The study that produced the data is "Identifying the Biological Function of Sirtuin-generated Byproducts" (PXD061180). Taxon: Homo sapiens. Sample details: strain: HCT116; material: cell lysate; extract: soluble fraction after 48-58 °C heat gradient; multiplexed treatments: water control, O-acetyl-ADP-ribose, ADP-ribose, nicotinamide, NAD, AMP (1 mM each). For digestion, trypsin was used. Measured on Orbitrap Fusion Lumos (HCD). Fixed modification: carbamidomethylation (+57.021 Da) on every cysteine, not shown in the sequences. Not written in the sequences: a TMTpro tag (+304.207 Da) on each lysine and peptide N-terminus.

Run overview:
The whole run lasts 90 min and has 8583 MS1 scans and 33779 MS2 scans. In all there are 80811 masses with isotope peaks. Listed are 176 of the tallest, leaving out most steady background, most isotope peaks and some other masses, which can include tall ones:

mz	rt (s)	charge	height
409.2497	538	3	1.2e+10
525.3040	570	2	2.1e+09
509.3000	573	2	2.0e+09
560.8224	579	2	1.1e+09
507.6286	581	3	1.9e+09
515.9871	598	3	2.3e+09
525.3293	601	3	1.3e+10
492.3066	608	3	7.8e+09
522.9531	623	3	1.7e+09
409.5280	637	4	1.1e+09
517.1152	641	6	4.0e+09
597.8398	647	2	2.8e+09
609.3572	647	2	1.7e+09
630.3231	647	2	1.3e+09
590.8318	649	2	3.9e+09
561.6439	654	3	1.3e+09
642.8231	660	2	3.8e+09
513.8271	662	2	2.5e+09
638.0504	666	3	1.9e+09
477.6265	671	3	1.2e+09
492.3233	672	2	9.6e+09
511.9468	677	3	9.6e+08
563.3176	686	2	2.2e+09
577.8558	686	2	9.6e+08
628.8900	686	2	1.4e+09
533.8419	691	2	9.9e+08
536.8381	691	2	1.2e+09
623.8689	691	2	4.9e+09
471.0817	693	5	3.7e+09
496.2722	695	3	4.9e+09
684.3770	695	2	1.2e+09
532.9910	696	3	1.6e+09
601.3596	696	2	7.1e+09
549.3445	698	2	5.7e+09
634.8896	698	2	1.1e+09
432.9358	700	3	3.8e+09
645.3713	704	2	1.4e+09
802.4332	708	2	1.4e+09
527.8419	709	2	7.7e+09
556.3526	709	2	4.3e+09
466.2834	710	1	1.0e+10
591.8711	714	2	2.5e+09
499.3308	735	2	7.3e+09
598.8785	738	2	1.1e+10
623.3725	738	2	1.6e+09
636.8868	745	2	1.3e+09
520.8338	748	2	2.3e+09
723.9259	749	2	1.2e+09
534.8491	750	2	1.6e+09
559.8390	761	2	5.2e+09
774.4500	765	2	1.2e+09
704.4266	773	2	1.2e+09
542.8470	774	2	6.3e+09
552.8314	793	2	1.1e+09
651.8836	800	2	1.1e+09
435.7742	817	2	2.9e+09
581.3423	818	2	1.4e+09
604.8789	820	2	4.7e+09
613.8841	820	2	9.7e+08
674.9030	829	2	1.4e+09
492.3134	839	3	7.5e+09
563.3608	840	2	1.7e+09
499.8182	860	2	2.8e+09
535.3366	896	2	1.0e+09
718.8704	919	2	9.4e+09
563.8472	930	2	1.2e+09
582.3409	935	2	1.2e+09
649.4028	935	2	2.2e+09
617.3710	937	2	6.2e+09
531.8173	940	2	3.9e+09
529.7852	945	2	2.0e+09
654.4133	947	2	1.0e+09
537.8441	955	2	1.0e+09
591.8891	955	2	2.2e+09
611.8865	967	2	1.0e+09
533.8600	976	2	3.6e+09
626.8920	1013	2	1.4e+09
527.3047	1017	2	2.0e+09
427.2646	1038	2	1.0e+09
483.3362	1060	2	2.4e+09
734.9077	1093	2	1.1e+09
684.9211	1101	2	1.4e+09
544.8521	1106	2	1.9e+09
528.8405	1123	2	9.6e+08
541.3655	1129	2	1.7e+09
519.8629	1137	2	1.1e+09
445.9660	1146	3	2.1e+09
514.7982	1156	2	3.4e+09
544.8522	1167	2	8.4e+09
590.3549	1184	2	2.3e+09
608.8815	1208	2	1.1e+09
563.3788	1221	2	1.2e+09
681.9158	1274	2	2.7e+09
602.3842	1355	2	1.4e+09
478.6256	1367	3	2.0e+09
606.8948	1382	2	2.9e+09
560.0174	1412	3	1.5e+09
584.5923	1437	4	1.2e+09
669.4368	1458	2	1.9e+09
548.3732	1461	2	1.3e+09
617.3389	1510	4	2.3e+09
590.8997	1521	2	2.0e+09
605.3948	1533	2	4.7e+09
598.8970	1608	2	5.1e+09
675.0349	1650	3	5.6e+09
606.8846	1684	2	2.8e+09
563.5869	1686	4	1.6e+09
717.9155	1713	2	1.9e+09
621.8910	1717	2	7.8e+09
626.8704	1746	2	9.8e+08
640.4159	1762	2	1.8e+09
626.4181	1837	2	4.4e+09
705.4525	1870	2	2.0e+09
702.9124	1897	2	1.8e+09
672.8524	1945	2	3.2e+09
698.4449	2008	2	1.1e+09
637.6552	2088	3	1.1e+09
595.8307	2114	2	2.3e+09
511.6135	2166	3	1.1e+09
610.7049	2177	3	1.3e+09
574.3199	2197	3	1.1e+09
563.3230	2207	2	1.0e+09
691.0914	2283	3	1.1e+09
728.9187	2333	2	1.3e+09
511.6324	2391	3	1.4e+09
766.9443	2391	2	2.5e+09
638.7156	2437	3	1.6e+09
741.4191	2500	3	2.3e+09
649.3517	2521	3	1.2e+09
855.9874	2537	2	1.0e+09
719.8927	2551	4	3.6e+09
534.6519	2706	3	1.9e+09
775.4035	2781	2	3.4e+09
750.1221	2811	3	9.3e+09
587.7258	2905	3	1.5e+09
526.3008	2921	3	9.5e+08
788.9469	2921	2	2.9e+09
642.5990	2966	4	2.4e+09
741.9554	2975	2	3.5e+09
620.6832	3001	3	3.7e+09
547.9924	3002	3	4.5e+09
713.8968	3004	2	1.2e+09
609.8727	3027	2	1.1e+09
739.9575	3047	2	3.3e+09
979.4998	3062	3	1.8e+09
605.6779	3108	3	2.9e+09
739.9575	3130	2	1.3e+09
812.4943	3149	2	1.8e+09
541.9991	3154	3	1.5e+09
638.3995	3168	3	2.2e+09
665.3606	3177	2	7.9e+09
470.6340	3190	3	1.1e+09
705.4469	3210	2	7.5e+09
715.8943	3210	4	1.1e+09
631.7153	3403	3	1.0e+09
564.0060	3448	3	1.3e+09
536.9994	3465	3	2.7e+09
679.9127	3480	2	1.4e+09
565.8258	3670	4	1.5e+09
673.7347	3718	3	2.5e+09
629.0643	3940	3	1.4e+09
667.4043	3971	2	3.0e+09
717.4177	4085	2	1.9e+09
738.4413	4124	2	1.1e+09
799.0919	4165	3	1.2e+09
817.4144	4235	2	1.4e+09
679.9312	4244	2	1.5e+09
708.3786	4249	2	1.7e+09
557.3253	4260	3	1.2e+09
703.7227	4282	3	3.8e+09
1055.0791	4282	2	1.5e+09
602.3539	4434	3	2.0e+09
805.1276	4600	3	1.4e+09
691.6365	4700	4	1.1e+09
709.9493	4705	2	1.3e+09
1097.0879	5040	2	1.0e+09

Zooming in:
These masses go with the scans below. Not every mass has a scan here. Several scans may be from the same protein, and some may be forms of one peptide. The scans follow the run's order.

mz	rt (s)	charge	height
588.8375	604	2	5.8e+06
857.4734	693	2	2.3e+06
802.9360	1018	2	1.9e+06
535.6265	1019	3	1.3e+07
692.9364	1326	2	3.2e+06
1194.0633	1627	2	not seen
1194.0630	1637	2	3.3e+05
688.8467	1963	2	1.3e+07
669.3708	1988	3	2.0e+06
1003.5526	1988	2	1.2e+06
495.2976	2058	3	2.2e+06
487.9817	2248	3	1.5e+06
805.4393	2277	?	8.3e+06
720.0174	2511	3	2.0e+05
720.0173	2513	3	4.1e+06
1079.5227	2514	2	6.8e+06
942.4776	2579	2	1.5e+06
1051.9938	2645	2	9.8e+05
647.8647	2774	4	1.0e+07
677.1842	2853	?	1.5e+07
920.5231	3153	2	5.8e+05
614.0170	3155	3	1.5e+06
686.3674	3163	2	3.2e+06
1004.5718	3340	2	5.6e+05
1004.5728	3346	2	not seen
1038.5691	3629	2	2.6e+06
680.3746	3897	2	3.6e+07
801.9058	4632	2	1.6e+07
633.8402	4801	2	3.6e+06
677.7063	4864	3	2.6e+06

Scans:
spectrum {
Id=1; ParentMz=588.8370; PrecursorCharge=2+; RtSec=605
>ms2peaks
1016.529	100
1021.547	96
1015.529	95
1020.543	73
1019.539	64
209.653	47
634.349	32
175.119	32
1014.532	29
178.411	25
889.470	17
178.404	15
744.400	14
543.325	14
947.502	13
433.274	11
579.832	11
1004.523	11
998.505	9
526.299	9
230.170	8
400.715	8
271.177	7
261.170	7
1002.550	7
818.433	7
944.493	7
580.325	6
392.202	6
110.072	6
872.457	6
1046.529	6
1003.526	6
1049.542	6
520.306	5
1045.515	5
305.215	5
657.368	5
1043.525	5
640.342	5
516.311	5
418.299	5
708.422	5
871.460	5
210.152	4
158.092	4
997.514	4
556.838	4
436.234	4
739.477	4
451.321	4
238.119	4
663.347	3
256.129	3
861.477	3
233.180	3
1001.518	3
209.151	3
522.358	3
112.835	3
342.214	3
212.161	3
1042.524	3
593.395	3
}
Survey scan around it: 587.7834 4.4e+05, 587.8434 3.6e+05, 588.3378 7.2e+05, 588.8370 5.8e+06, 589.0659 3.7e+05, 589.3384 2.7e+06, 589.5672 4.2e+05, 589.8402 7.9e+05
Peptide candidates:
1. QSNPSALR (confidence 99%)
Annotated peaks:
158.092: y1-NH3
175.119: y1
238.119: int(PSA-H2O)
256.129: int(PSA)
271.177: y2-NH3
305.215: whole tag
342.214: y3-NH3
433.274: b1
520.306: b2
526.299: y5-NH3
543.325: y5
579.832: parent-H2O 2+
580.325: parent-NH3 2+
634.349: b3
640.342: y6-NH3
657.368: y6
744.400: y7
818.433: b5
861.477: a6
871.460: b6-H2O
889.470: b6
1002.550: b7

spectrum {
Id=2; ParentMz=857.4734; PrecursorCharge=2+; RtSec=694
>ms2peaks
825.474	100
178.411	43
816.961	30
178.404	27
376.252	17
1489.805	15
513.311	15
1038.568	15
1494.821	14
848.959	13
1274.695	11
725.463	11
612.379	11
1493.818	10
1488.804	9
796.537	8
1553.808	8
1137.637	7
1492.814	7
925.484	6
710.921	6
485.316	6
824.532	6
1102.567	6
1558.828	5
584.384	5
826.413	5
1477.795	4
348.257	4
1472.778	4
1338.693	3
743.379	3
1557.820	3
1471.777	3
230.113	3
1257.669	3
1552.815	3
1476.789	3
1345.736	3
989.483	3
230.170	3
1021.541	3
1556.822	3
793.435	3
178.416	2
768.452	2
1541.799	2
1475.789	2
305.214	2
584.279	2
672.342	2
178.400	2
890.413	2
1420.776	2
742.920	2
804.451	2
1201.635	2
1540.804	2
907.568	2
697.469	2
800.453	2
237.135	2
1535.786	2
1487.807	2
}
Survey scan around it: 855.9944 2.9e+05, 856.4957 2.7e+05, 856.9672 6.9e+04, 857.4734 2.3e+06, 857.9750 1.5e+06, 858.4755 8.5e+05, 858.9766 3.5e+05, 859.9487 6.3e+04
Peptide candidates:
1. AHVIVM[Oxidation]AATNRPN (confidence 99%)
Annotated peaks:
230.113: y2
305.214: whole tag
348.257: a1
376.252: b1
485.316: a2
513.311: b2
584.279: y5-NH3
584.384: a3
612.379: b3
672.342: y6
697.469: a4
725.463: b4
742.920: b11 2+
743.379: y7
796.537: a5
824.532: b5
825.474: parent-CH4SO 2+
826.413: y8-CH4SO
848.959: parent-NH3 2+
890.413: y8
907.568: b6-CH4SO
925.484: y9-CH4SO
989.483: y9
1038.568: y10-CH4SO
1102.567: y10
1137.637: y11-CH4SO
1201.635: y11
1274.695: y12-CH4SO
1338.693: y12

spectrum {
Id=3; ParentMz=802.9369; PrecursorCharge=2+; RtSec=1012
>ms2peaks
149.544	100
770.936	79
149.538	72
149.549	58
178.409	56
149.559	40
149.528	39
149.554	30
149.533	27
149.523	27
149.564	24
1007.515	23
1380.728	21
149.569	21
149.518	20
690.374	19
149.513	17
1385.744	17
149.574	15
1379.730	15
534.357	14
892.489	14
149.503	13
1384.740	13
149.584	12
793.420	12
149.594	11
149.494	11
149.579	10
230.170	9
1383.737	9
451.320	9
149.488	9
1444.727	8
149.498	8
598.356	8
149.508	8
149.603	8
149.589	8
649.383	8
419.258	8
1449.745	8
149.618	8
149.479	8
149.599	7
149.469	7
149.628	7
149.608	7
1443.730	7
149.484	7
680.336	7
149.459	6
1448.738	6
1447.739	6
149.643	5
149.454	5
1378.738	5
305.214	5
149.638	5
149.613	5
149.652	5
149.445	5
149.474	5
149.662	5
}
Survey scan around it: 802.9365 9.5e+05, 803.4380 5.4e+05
Peptide candidates:
1. NCTLVDM[Oxidation]K (confidence 85%)
2. something unlisted (confidence 15%)
Annotated peaks:
305.214: whole tag
419.258: b1
451.320: y1
534.357: y2-CH4SO
598.356: y2
649.383: y3-CH4SO
680.336: b3
770.936: parent-CH4SO 2+
793.420: b4
892.489: b5
1007.515: b6

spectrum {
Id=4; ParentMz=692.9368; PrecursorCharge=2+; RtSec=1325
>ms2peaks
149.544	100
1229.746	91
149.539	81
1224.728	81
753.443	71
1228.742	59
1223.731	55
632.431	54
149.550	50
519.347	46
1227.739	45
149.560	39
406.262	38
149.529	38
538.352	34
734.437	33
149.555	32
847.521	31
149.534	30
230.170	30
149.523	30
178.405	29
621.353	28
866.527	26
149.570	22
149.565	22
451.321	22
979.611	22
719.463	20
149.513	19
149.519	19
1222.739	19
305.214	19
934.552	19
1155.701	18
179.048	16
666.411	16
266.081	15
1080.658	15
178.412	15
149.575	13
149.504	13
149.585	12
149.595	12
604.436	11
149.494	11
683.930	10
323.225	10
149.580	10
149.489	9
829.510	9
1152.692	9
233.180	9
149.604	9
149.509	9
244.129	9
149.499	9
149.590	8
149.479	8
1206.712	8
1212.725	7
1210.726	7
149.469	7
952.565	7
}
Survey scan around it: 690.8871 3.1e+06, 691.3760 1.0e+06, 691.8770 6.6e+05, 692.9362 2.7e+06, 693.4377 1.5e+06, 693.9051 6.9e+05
Peptide candidates:
1. TLISQSK (confidence 90%)
Annotated peaks:
305.214: whole tag
406.262: b1
451.321: y1
519.347: b2
538.352: y2
604.436: a3
632.431: b3
666.411: y3
683.930: parent-H2O 2+
719.463: b4
753.443: y4
829.510: b5-H2O
847.521: b5
866.527: y5
934.552: b6
979.611: y6

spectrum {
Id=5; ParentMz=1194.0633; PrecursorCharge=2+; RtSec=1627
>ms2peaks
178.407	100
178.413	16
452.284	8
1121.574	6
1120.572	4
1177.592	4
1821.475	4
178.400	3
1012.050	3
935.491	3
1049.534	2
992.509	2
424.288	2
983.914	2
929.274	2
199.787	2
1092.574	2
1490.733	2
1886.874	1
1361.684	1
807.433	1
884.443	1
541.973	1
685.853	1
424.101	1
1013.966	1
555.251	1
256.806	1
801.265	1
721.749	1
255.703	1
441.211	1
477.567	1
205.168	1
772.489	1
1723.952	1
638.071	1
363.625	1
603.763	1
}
Peptide candidates:
1. FPSGNQGGAGPSQGSGGGTGGSVY (confidence 90%)
Annotated peaks:
424.288: a1
452.284: b1
807.433: b5
935.491: b6
992.509: b7
1049.534: b8
1092.574: a9
1120.572: b9
1121.574: b9 M+1
1177.592: b10
1361.684: b12

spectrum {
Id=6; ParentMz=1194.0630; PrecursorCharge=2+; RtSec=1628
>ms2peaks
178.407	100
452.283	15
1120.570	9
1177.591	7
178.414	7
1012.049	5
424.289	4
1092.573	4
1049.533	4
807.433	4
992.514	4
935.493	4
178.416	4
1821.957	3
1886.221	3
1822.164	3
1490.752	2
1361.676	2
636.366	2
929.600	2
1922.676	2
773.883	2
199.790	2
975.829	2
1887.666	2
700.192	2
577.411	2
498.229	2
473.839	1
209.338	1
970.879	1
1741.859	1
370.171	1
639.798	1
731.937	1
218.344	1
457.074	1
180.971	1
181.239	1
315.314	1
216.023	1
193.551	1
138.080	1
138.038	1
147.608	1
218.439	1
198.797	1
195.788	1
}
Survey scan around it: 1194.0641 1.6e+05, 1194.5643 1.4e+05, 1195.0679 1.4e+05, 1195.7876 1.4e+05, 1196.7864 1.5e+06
Same precursor as scan 5 and at about the same time. Recurring here: that scan's b1, b5, b6, b7, b8, b9, b10 and b12.
Peptide candidates:
1. FPSGNQGGAGPSQGSGGGTGGSVY (confidence 90%)
Annotated peaks:
370.171: int(GPSQ)
424.289: a1
452.283: b1
636.366: b3
807.433: b5
935.493: b6
992.514: b7
1049.533: b8
1092.573: a9
1120.570: b9
1177.591: b10
1361.676: b12

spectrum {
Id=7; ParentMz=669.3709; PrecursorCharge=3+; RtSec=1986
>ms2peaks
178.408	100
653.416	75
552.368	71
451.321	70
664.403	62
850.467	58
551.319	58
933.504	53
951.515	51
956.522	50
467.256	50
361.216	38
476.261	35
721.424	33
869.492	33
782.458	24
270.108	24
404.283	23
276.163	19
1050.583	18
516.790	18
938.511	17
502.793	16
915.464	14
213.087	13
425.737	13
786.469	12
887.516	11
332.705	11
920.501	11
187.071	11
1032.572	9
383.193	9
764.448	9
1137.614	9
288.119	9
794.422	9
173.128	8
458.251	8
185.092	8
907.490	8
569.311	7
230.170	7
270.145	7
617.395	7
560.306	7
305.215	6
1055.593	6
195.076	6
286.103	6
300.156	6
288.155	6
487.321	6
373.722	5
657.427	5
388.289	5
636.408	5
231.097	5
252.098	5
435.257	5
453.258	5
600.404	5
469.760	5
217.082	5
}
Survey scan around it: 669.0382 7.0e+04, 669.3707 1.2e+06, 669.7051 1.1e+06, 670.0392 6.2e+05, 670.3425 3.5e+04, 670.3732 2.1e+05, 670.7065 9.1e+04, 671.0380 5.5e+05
Peptide candidates:
1. VM[Oxidation]LGETVSSETTK (confidence 99%)
Annotated peaks:
187.071: int(GE)
213.087: int(ET-H2O)
217.082: int(SE)
231.097: int(ET)
270.108: int(GET-H2O)
270.145: int(TVS-H2O)
288.119: int(GET)
288.155: int(TVS)
300.156: int(LGE)
305.215: whole tag
404.283: b1
451.321: y1
469.760: y6-H2O 2+
487.321: b2-CH4SO
551.319: b2
552.368: y2
600.404: b3-CH4SO
636.408: a3
653.416: y3
657.427: b4-CH4SO
664.403: b3
721.424: b4
764.448: y4-H2O
782.458: y4
786.469: b5-CH4SO
850.467: b5
869.492: y5
887.516: b6-CH4SO
933.504: b6-H2O
938.511: y6-H2O
951.515: b6
956.522: y6
1032.572: b7-H2O
1050.583: b7
1055.593: y7
1137.614: b8

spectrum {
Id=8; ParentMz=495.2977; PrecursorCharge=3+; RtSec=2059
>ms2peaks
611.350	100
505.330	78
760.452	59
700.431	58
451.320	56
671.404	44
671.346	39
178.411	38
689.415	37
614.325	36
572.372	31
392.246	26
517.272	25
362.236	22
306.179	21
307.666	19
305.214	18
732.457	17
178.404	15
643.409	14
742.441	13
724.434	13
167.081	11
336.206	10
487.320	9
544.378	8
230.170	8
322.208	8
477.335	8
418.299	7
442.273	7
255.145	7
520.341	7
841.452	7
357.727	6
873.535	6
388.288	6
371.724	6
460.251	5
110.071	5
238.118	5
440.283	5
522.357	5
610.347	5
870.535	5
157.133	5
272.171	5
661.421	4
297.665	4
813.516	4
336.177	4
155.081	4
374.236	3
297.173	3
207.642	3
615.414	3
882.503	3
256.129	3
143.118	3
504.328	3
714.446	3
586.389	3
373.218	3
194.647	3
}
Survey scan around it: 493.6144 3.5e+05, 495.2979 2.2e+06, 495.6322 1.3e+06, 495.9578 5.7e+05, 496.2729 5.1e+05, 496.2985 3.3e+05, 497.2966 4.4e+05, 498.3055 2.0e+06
Peptide candidates:
1. SLPSAICK (confidence 99%)
Annotated peaks:
238.118: int(PSA-H2O)
256.129: int(PSA)
297.665: y2-NH3 2+
305.214: whole tag
306.179: y2 2+
392.246: b1
451.320: y1
477.335: a2
487.320: b2-H2O
505.330: b2
611.350: y2
661.421: a4
671.404: b4-H2O
689.415: b4
724.434: y3
732.457: a5
742.441: b5-H2O
760.452: b5
873.535: b6
882.503: y5

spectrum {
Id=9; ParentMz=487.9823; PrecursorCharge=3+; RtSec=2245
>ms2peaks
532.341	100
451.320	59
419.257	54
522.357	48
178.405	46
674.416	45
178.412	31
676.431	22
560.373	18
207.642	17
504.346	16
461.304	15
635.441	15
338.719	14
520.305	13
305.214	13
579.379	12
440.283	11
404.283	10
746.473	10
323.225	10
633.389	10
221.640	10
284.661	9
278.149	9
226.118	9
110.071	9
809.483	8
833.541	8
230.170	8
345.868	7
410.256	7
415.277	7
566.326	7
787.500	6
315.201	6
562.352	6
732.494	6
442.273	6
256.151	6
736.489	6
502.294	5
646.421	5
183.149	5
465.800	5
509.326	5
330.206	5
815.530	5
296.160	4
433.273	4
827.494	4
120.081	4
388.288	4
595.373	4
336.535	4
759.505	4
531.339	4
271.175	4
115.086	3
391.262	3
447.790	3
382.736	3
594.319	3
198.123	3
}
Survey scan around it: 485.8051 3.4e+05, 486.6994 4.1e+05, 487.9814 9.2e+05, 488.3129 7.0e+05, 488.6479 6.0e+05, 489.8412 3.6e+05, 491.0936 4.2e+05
Peptide candidates:
1. QSLPPLAK (confidence 99%)
Annotated peaks:
305.214: whole tag
415.277: y5 2+
433.273: b1
451.320: y1
502.294: b2-H2O
504.346: y2-H2O
520.305: b2
522.357: y2
633.389: b3
635.441: y3
732.494: y4
809.483: b5-H2O
827.494: b5

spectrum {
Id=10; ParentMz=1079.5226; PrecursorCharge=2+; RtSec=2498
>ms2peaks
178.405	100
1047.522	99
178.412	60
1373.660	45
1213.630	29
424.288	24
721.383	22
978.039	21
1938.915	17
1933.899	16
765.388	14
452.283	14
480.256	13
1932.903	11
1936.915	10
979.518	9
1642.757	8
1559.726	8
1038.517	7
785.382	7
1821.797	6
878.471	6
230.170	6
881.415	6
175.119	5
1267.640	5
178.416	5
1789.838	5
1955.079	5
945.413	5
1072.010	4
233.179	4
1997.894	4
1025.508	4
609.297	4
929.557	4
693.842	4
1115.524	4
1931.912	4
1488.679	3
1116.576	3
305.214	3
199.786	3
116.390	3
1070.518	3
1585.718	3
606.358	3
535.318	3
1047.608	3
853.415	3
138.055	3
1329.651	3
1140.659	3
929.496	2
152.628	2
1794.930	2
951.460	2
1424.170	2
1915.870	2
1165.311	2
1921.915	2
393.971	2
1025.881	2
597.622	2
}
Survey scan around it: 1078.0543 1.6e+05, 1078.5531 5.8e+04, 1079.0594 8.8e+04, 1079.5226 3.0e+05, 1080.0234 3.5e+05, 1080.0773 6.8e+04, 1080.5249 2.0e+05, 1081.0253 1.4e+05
Peptide candidates:
1. FM[Oxidation]ADCPHTIGVEFGTR (confidence 99%)
Annotated peaks:
175.119: y1
305.214: whole tag
424.288: a1
452.283: b1
480.256: y4
535.318: b2-CH4SO
606.358: b3-CH4SO
609.297: y5
721.383: b4-CH4SO
765.388: y7
785.382: b4
878.471: y8
881.415: b5-CH4SO
945.413: b5
979.518: y9
1047.522: parent-CH4SO 2+
1070.518: parent-H2O 2+
1115.524: b7-CH4SO
1116.576: y10
1213.630: y11
1329.651: b9-CH4SO
1373.660: y12
1488.679: y13
1559.726: y14
1642.757: y15-CH4SO

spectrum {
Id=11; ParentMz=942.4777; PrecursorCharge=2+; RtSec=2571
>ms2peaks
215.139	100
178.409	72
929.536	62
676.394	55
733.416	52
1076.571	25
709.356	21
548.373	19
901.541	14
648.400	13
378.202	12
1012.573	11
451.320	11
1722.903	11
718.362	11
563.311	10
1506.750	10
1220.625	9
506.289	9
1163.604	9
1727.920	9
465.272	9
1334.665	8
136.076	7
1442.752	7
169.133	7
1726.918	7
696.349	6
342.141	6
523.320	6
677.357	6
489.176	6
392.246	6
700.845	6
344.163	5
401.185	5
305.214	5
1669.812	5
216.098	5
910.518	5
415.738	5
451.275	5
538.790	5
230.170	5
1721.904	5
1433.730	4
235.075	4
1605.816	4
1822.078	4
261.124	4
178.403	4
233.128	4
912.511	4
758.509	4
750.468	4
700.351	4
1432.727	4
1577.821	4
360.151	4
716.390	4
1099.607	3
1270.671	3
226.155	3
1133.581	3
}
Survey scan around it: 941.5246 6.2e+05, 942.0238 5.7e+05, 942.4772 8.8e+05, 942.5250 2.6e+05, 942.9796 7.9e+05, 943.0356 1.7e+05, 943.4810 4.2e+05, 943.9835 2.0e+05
Peptide candidates:
1. SNGLGPVM[Oxidation]SGNTAYPV (confidence 99%)
Annotated peaks:
136.076: Imm-Y
215.139: y2
216.098: int(NT)
233.128: int(YP-CO)
235.075: int(M[Oxidation]S)
261.124: int(YP)
305.214: whole tag
344.163: int(PVM[Oxidation])
360.151: int(SGNT)
378.202: y3
392.246: b1
401.185: int(GPVM[Oxidation])
506.289: b2
563.311: b3
648.400: a4
676.394: b4
716.390: b5-NH3
733.416: b5
901.541: a7
912.511: b7-NH3
929.536: b7
1012.573: b8-CH4SO
1076.571: b8
1099.607: b9-CH4SO
1163.604: b9
1220.625: b10
1270.671: b11-CH4SO
1334.665: b11
1442.752: b13-CH4SO
1506.750: b13
1605.816: b14-CH4SO
1669.812: b14

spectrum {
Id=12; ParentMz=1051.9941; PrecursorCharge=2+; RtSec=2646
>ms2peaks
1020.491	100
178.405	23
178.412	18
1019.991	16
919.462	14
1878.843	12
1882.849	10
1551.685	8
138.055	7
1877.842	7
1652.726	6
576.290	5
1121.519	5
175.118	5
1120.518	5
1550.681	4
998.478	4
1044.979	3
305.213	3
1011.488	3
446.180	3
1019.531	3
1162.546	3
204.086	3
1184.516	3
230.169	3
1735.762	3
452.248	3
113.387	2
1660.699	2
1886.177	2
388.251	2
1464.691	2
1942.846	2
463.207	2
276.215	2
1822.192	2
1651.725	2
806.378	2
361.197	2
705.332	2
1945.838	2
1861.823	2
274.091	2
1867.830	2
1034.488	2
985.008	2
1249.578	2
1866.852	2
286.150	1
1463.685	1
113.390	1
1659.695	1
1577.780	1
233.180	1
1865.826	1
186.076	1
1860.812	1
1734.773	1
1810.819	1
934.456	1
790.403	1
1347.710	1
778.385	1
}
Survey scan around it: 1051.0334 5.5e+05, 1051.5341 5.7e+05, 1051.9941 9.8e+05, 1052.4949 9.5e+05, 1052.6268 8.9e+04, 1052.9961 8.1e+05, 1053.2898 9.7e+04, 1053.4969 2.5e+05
Peptide candidates:
1. M[Oxidation]TN[Ammonia-loss]GFSGADLTEICQR (confidence 70%)
2. something unlisted (confidence 30%)
Annotated peaks:
175.118: y1
286.150: y2-NH3
305.213: whole tag
446.180: y3-NH3
452.248: b1
463.207: y3
576.290: y4
705.332: y5
790.403: b5-CH4SO
806.378: y6
919.462: y7
934.456: b7-CH4SO
1019.991: parent-CH4SO 2+
1034.488: y8
1120.518: b9-CH4SO
1121.519: b9-CH4SO M+1
1162.546: y10
1184.516: b9
1249.578: y11
1463.685: b12-CH4SO
1464.691: b12-CH4SO M+1
1550.681: y14
1651.725: y15

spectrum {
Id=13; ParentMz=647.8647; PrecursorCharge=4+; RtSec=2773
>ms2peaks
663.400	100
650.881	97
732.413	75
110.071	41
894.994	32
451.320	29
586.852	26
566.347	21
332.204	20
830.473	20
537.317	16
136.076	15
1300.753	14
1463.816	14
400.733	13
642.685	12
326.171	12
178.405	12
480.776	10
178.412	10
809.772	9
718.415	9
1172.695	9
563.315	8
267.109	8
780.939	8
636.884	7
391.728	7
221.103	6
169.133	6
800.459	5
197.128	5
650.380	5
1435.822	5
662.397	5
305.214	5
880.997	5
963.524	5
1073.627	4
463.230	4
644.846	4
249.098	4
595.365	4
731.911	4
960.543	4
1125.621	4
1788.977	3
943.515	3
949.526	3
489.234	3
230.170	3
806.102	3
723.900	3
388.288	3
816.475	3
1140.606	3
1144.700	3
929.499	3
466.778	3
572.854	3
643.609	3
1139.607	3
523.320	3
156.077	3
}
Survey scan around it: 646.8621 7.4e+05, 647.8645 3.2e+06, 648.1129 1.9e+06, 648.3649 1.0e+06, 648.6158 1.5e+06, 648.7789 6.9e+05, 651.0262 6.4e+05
Peptide candidates:
1. RELQELVQYPVEHPDK (confidence 95%)
Annotated peaks:
110.071: Imm-H
136.076: Imm-Y
169.133: int(PV-CO)
197.128: int(PV)
249.098: int(EH-H2O)
267.109: int(EH)
305.214: whole tag
326.171: int(PVE)
332.204: y3 2+
391.728: y4-H2O 2+
400.733: y4 2+
451.320: y1
463.230: int(PVEH)
480.776: b5 2+
489.234: int(YPVE)
537.317: b6 2+
563.315: y7 2+
566.347: y2
586.852: b7 2+
642.685: b13 3+
643.609: parent-NH3 4+
644.846: y8 2+
650.881: b8 2+
663.400: y3
723.900: b9-NH3 2+
732.413: b9 2+
780.939: b10 2+
800.459: y4
830.473: b11 2+
894.994: b12 2+
929.499: y5
960.543: b5
963.524: b13 2+
1073.627: b6
1125.621: y7
1144.700: a7
1172.695: b7
1300.753: b8
1435.822: a9
1463.816: b9
1788.977: b12

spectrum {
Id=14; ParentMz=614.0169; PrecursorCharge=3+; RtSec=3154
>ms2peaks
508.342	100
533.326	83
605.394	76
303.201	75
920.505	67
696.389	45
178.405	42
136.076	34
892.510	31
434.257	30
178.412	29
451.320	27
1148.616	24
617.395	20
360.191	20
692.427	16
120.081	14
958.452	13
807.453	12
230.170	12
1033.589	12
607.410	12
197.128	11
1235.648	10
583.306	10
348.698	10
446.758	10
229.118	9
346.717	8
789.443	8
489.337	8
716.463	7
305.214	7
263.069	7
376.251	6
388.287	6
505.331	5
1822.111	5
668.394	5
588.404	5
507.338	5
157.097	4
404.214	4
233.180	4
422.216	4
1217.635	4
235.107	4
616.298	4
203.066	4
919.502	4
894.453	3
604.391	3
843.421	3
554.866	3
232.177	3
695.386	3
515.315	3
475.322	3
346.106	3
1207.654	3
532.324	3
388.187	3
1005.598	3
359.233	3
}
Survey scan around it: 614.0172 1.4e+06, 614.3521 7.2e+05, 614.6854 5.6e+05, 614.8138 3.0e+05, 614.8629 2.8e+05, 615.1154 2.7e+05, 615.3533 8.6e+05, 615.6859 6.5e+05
Peptide candidates:
1. EVYE[Dehydrated]LLDSPGK (confidence 90%)
Annotated peaks:
136.076: Imm-Y
203.066: int(DS)
229.118: int(LD)
303.201: y3 2+
305.214: whole tag
346.717: y4 2+
388.187: int(YE[Dehydrated]L)
434.257: b1
451.320: y1
505.331: a2
508.342: y2
515.315: b2-H2O
533.326: b2
605.394: y3
668.394: a3
692.427: y4
695.386: y10-NH3 2+
696.389: b3
789.443: y5-H2O
807.453: y5
892.510: a5
920.505: b5
1005.598: a6
1033.589: b6
1148.616: b7
1207.654: a8
1217.635: b8-H2O
1235.648: b8

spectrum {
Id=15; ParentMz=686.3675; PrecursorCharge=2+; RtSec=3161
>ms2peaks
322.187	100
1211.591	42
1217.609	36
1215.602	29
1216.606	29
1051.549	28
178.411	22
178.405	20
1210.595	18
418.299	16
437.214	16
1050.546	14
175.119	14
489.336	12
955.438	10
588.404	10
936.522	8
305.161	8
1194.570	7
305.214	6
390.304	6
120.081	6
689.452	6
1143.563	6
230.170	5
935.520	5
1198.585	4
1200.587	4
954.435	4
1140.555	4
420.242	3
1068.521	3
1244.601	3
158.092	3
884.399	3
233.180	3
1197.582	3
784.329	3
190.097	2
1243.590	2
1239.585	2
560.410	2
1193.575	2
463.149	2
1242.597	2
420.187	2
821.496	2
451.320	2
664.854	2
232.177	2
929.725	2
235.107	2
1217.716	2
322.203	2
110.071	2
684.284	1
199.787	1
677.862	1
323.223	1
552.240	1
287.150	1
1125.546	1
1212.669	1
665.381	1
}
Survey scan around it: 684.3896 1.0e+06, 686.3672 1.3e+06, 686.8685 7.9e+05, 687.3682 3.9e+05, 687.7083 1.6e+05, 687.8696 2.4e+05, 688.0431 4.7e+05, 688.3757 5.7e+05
Peptide candidates:
1. LAVTMDDFR (confidence 99%)
Annotated peaks:
120.081: Imm-F
158.092: y1-NH3
175.119: y1
305.161: y2-NH3
305.214: whole tag
322.187: y2
390.304: a1
418.299: b1
420.187: y3-NH3
437.214: y3
463.149: int(TMDD)
489.336: b2
552.240: y4
560.410: a3
588.404: b3
689.452: b4
784.329: y6
935.520: b6
954.435: y8
1050.546: b7

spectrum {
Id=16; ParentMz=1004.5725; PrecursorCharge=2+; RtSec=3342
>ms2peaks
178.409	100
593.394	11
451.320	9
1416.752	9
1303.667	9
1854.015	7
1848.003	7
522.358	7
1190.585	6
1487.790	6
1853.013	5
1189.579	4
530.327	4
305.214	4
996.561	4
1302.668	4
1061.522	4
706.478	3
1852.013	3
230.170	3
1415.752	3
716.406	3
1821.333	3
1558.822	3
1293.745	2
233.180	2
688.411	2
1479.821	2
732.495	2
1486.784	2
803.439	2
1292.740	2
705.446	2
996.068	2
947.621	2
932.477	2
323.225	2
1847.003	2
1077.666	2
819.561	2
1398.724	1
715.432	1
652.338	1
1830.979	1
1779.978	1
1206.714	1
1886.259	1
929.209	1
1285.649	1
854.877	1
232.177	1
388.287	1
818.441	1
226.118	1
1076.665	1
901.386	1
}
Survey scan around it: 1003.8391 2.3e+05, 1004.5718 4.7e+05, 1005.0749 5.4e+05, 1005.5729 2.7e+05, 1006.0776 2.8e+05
Peptide candidates:
1. PQWSEEQLIAAK (confidence 99%)
Annotated peaks:
305.214: whole tag
451.320: y1
522.358: y2
530.327: b2
593.394: y3
688.411: a3
706.478: y4
716.406: b3
803.439: b4
819.561: y5
932.477: b5
947.621: y6
996.068: parent-NH3 2+
996.561: parent-NH3 2+ M+1
1061.522: b6
1076.665: y7
1189.579: b7
1190.585: b7 M+1
1285.649: b8-NH3
1292.740: y9
1293.745: y9 M+1
1302.668: b8
1398.724: b9-NH3
1415.752: b9
1486.784: b10

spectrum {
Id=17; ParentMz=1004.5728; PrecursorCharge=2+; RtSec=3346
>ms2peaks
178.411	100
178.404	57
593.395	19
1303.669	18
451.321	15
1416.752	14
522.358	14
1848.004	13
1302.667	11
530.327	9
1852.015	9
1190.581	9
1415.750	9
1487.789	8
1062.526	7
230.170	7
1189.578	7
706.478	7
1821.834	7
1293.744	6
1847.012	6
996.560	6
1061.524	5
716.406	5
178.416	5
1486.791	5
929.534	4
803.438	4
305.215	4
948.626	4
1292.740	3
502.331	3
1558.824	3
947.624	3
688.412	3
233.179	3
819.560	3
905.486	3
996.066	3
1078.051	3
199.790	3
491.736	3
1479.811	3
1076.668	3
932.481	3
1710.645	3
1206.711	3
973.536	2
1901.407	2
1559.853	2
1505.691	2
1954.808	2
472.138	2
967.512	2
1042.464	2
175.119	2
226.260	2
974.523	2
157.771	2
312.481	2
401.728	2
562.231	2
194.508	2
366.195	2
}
The same precursor as scan 16 and at about the same time. Recurring here: that scan's y1, y2, y3, y4, y5, y6, y7 and y9.
Peptide candidates:
1. PQWSEEQLIAAK (confidence 99%)
Annotated peaks:
305.215: whole tag
451.321: y1
502.331: a2
522.358: y2
530.327: b2
593.395: y3
688.412: a3
706.478: y4
716.406: b3
803.438: b4
819.560: y5
932.481: b5
947.624: y6
948.626: y6 M+1
996.066: parent-NH3 2+
996.560: parent-NH3 2+ M+1
1061.524: b6
1076.668: y7
1189.578: b7
1190.581: b7 M+1
1292.740: y9
1302.667: b8
1415.750: b9
1416.752: b9 M+1
1486.791: b10
1487.789: b10 M+1

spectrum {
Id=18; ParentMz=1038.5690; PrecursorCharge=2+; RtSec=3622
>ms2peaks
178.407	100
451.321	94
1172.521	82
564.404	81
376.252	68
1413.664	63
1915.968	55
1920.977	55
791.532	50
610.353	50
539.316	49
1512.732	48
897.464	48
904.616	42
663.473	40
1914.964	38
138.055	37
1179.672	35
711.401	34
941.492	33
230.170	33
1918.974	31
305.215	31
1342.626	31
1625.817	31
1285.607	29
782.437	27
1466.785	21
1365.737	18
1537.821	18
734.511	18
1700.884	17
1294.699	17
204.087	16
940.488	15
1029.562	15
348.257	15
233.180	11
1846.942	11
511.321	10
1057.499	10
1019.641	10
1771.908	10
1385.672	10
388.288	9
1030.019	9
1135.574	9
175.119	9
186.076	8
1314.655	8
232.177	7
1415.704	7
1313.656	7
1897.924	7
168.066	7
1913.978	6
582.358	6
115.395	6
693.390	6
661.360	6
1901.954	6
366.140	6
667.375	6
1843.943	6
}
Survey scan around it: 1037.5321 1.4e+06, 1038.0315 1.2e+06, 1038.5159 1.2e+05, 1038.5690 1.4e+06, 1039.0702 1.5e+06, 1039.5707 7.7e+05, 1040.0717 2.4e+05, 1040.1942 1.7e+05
Peptide candidates:
1. AYATADCDLGAVLK (confidence 99%)
Annotated peaks:
305.215: whole tag
348.257: a1
376.252: b1
451.321: y1
511.321: a2
539.316: b2
564.404: y2
582.358: a3
610.353: b3
663.473: y3
693.390: b4-H2O
711.401: b4
734.511: y4
782.437: b5
791.532: y5
897.464: b6
904.616: y6
1019.641: y7
1029.562: parent-H2O 2+
1057.499: b7
1172.521: b8
1179.672: y8
1285.607: b9
1294.699: y9
1342.626: b10
1365.737: y10
1385.672: a11
1413.664: b11
1466.785: y11
1512.732: b12
1537.821: y12
1625.817: b13
1700.884: y13

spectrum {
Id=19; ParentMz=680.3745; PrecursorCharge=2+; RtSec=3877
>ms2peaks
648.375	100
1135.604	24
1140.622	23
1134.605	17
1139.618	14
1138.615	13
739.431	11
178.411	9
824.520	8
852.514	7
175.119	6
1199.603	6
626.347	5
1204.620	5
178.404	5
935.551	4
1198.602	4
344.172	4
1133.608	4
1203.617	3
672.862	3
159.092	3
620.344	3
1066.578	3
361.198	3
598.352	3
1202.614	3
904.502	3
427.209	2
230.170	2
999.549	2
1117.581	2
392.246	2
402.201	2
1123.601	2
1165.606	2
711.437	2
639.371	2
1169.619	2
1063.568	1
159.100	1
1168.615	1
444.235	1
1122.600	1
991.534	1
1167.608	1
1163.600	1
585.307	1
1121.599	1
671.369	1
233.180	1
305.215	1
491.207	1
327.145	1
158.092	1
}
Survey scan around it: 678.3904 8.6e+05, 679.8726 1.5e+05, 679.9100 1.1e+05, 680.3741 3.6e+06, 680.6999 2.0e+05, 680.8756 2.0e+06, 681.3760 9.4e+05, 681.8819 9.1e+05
Peptide candidates:
1. SSFLIM[Oxidation]WR (confidence 99%)
Annotated peaks:
158.092: y1-NH3
159.092: Imm-W
175.119: y1
305.215: whole tag
344.172: y2-NH3
361.198: y2
392.246: b1
444.235: y3-CH4SO
491.207: y3-NH3
598.352: a3
626.347: b3
648.375: parent-CH4SO 2+
671.369: parent-H2O 2+
711.437: a4
739.431: b4
824.520: a5
852.514: b5
904.502: y7-CH4SO
935.551: b6-CH4SO
999.549: b6

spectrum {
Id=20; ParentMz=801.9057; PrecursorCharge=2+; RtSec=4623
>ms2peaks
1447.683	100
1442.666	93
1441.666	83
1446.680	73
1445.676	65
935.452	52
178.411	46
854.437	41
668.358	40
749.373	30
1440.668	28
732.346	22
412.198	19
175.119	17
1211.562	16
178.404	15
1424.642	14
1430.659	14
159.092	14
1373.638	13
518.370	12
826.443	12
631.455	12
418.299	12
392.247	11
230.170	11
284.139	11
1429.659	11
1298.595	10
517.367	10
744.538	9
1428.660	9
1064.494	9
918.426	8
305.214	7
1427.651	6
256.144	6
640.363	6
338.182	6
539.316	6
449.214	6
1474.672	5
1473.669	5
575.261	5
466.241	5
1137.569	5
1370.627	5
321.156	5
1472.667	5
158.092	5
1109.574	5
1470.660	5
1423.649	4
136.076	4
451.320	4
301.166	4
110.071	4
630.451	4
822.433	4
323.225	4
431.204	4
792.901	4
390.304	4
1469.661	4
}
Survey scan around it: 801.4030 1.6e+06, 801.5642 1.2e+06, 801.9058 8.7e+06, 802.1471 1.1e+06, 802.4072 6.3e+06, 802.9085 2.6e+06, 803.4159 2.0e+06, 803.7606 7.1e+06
Peptide candidates:
1. SFEWPWQYR (confidence 99%)
Annotated peaks:
136.076: Imm-Y
158.092: y1-NH3
159.092: Imm-W
175.119: y1
305.214: whole tag
321.156: y2-NH3
338.182: y2
392.247: b1
412.198: int(PWQ)
449.214: y3-NH3
466.241: y3
539.316: b2
575.261: int(PWQY)
640.363: a3
668.358: b3
732.346: y5-NH3
749.373: y5
792.901: parent-H2O 2+
826.443: a4
854.437: b4
918.426: y6-NH3
935.452: y6
1064.494: y7
1109.574: a6
1137.569: b6
1211.562: y8

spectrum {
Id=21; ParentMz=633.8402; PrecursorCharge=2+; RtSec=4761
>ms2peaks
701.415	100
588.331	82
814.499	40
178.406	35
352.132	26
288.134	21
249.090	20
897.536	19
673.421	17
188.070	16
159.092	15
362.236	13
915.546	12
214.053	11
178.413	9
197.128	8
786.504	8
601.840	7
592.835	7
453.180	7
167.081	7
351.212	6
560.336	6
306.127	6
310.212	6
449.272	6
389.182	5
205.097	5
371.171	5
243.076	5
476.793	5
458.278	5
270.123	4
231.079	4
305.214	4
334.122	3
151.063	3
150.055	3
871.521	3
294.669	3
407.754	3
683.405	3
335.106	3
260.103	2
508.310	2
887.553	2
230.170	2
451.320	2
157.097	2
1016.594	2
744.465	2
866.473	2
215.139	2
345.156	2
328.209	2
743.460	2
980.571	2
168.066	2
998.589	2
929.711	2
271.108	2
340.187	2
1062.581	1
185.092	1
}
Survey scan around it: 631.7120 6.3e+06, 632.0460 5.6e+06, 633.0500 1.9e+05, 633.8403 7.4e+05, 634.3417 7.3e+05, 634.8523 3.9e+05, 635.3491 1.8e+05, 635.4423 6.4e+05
Peptide candidates:
1. GPELLTM[Oxidation]W (confidence 99%)
Annotated peaks:
159.092: Imm-W
197.128: int(LT-H2O)
205.097: y1
215.139: int(LT)
231.079: int(TM[Oxidation]-H2O)
249.090: int(TM[Oxidation])
288.134: y2-CH4SO
305.214: whole tag
334.122: y2-H2O
340.187: int(PEL)
352.132: y2
362.236: b1
389.182: y3-CH4SO
453.180: y3
560.336: a3
588.331: b3
601.840: parent-CH4SO 2+
673.421: a4
683.405: b4-H2O
701.415: b4
786.504: a5
814.499: b5
887.553: a6
897.536: b6-H2O
915.546: b6
998.589: b7-CH4SO
1062.581: b7

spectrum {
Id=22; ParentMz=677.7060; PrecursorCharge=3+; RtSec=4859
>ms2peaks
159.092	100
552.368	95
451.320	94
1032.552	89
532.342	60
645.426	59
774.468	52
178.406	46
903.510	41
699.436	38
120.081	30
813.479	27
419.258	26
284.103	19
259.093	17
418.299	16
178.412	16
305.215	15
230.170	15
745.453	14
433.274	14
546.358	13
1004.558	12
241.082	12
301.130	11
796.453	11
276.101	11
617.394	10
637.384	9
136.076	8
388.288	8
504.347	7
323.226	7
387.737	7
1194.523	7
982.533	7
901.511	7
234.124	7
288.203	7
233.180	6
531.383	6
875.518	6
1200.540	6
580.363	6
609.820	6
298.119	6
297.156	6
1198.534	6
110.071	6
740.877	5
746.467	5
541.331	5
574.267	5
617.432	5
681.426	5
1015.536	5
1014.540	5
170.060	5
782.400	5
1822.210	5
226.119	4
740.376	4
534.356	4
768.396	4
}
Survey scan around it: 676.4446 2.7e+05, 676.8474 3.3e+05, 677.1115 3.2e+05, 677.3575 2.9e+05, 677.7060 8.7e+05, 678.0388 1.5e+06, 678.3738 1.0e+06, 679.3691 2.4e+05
Peptide candidates:
1. NLLEEEWNFTK (confidence 99%)
Annotated peaks:
120.081: Imm-F
159.092: Imm-W
241.082: int(EE-H2O)
259.093: int(EE)
301.130: int(WN)
305.215: whole tag
419.258: b1
451.320: y1
504.347: a2
532.342: b2
534.356: y2-H2O
552.368: y2
617.432: a3
645.426: b3
681.426: y3-H2O
699.436: y3
774.468: b4
796.453: y4-NH3
813.479: y4
875.518: a5
903.510: b5
982.533: y5-NH3
1004.558: a6
1014.540: b6-H2O
1015.536: b6-NH3
1032.552: b6

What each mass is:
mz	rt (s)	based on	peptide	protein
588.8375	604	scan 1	QSNPSALR	VCP
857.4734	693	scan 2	AHVIVM[Oxidation]AATNRPN	VCP
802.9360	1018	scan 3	NCTLVDM[Oxidation]K	PAICS
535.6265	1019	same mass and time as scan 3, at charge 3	NCTLVDM[Oxidation]K	PAICS
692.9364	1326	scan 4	TLISQSK	MAP3K4
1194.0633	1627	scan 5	FPSGNQGGAGPSQGSGGGTGGSVY	VCP
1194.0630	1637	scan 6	FPSGNQGGAGPSQGSGGGTGGSVY	VCP
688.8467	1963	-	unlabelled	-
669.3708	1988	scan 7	VM[Oxidation]LGETVSSETTK	UBE3D
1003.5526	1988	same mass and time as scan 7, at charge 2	VM[Oxidation]LGETVSSETTK	UBE3D
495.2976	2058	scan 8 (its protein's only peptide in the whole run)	SLPSAICK	FLII (rests on one peptide)
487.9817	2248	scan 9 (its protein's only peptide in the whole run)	QSLPPLAK	RASSF8 (rests on one peptide)
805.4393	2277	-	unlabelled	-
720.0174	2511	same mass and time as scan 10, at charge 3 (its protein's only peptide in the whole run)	FM[Oxidation]ADCPHTIGVEFGTR	RAB14 (rests on one peptide)
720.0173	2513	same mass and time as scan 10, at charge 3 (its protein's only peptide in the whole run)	FM[Oxidation]ADCPHTIGVEFGTR	RAB14 (rests on one peptide)
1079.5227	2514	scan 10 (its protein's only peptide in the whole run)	FM[Oxidation]ADCPHTIGVEFGTR	RAB14 (rests on one peptide)
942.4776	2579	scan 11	SNGLGPVM[Oxidation]SGNTAYPV	PAICS
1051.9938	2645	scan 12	M[Oxidation]TN[Ammonia-loss]GFSGADLTEICQR (uncertain)	VCP, if the peptide is right
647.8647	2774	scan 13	RELQELVQYPVEHPDK	VCP
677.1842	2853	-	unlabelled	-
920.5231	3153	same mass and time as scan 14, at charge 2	EVYE[Dehydrated]LLDSPGK	PAICS
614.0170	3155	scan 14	EVYE[Dehydrated]LLDSPGK	PAICS
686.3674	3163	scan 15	LAVTMDDFR	VCP
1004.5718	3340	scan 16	PQWSEEQLIAAK	PAICS
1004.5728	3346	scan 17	PQWSEEQLIAAK	PAICS
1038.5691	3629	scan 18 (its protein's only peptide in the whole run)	AYATADCDLGAVLK	PDHX (rests on one peptide)
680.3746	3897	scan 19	SSFLIM[Oxidation]WR	VPS25
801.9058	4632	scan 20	SFEWPWQYR	VPS25
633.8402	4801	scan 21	GPELLTM[Oxidation]W	VCP
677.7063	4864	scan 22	NLLEEEWNFTK	MAP3K4

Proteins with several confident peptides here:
- Scans 1, 2, 5, 6, 13, 15 and 21: 6 peptides of Transitional endoplasmic reticulum ATPase (VCP, P55072). These scans cover residues 339-351, 445-453, 458-465, 487-502, 544-551 and 773-796 of its 806 residues. Scan 12 may belong here too.
- Scans 3, 11, 14, 16 and 17: 4 peptides of Bifunctional phosphoribosylaminoimidazole carboxylase/phosphoribosylaminoimidazole succinocarboxamide synthetase (PAICS, P22234). These scans cover residues 20-30, 138-149, 184-191 and 332-347 of its 425 residues.
- Scans 4 and 22: 2 peptides of Mitogen-activated protein kinase kinase kinase 4 (MAP3K4, Q9Y6R4). These scans cover residues 724-734 and 1279-1285 of its 1608 residues.
- Scans 19 and 20: 2 peptides of Vacuolar protein-sorting-associated protein 25 (VPS25, Q9BRG1). These scans cover residues 4-12 and 95-102 of its 176 residues.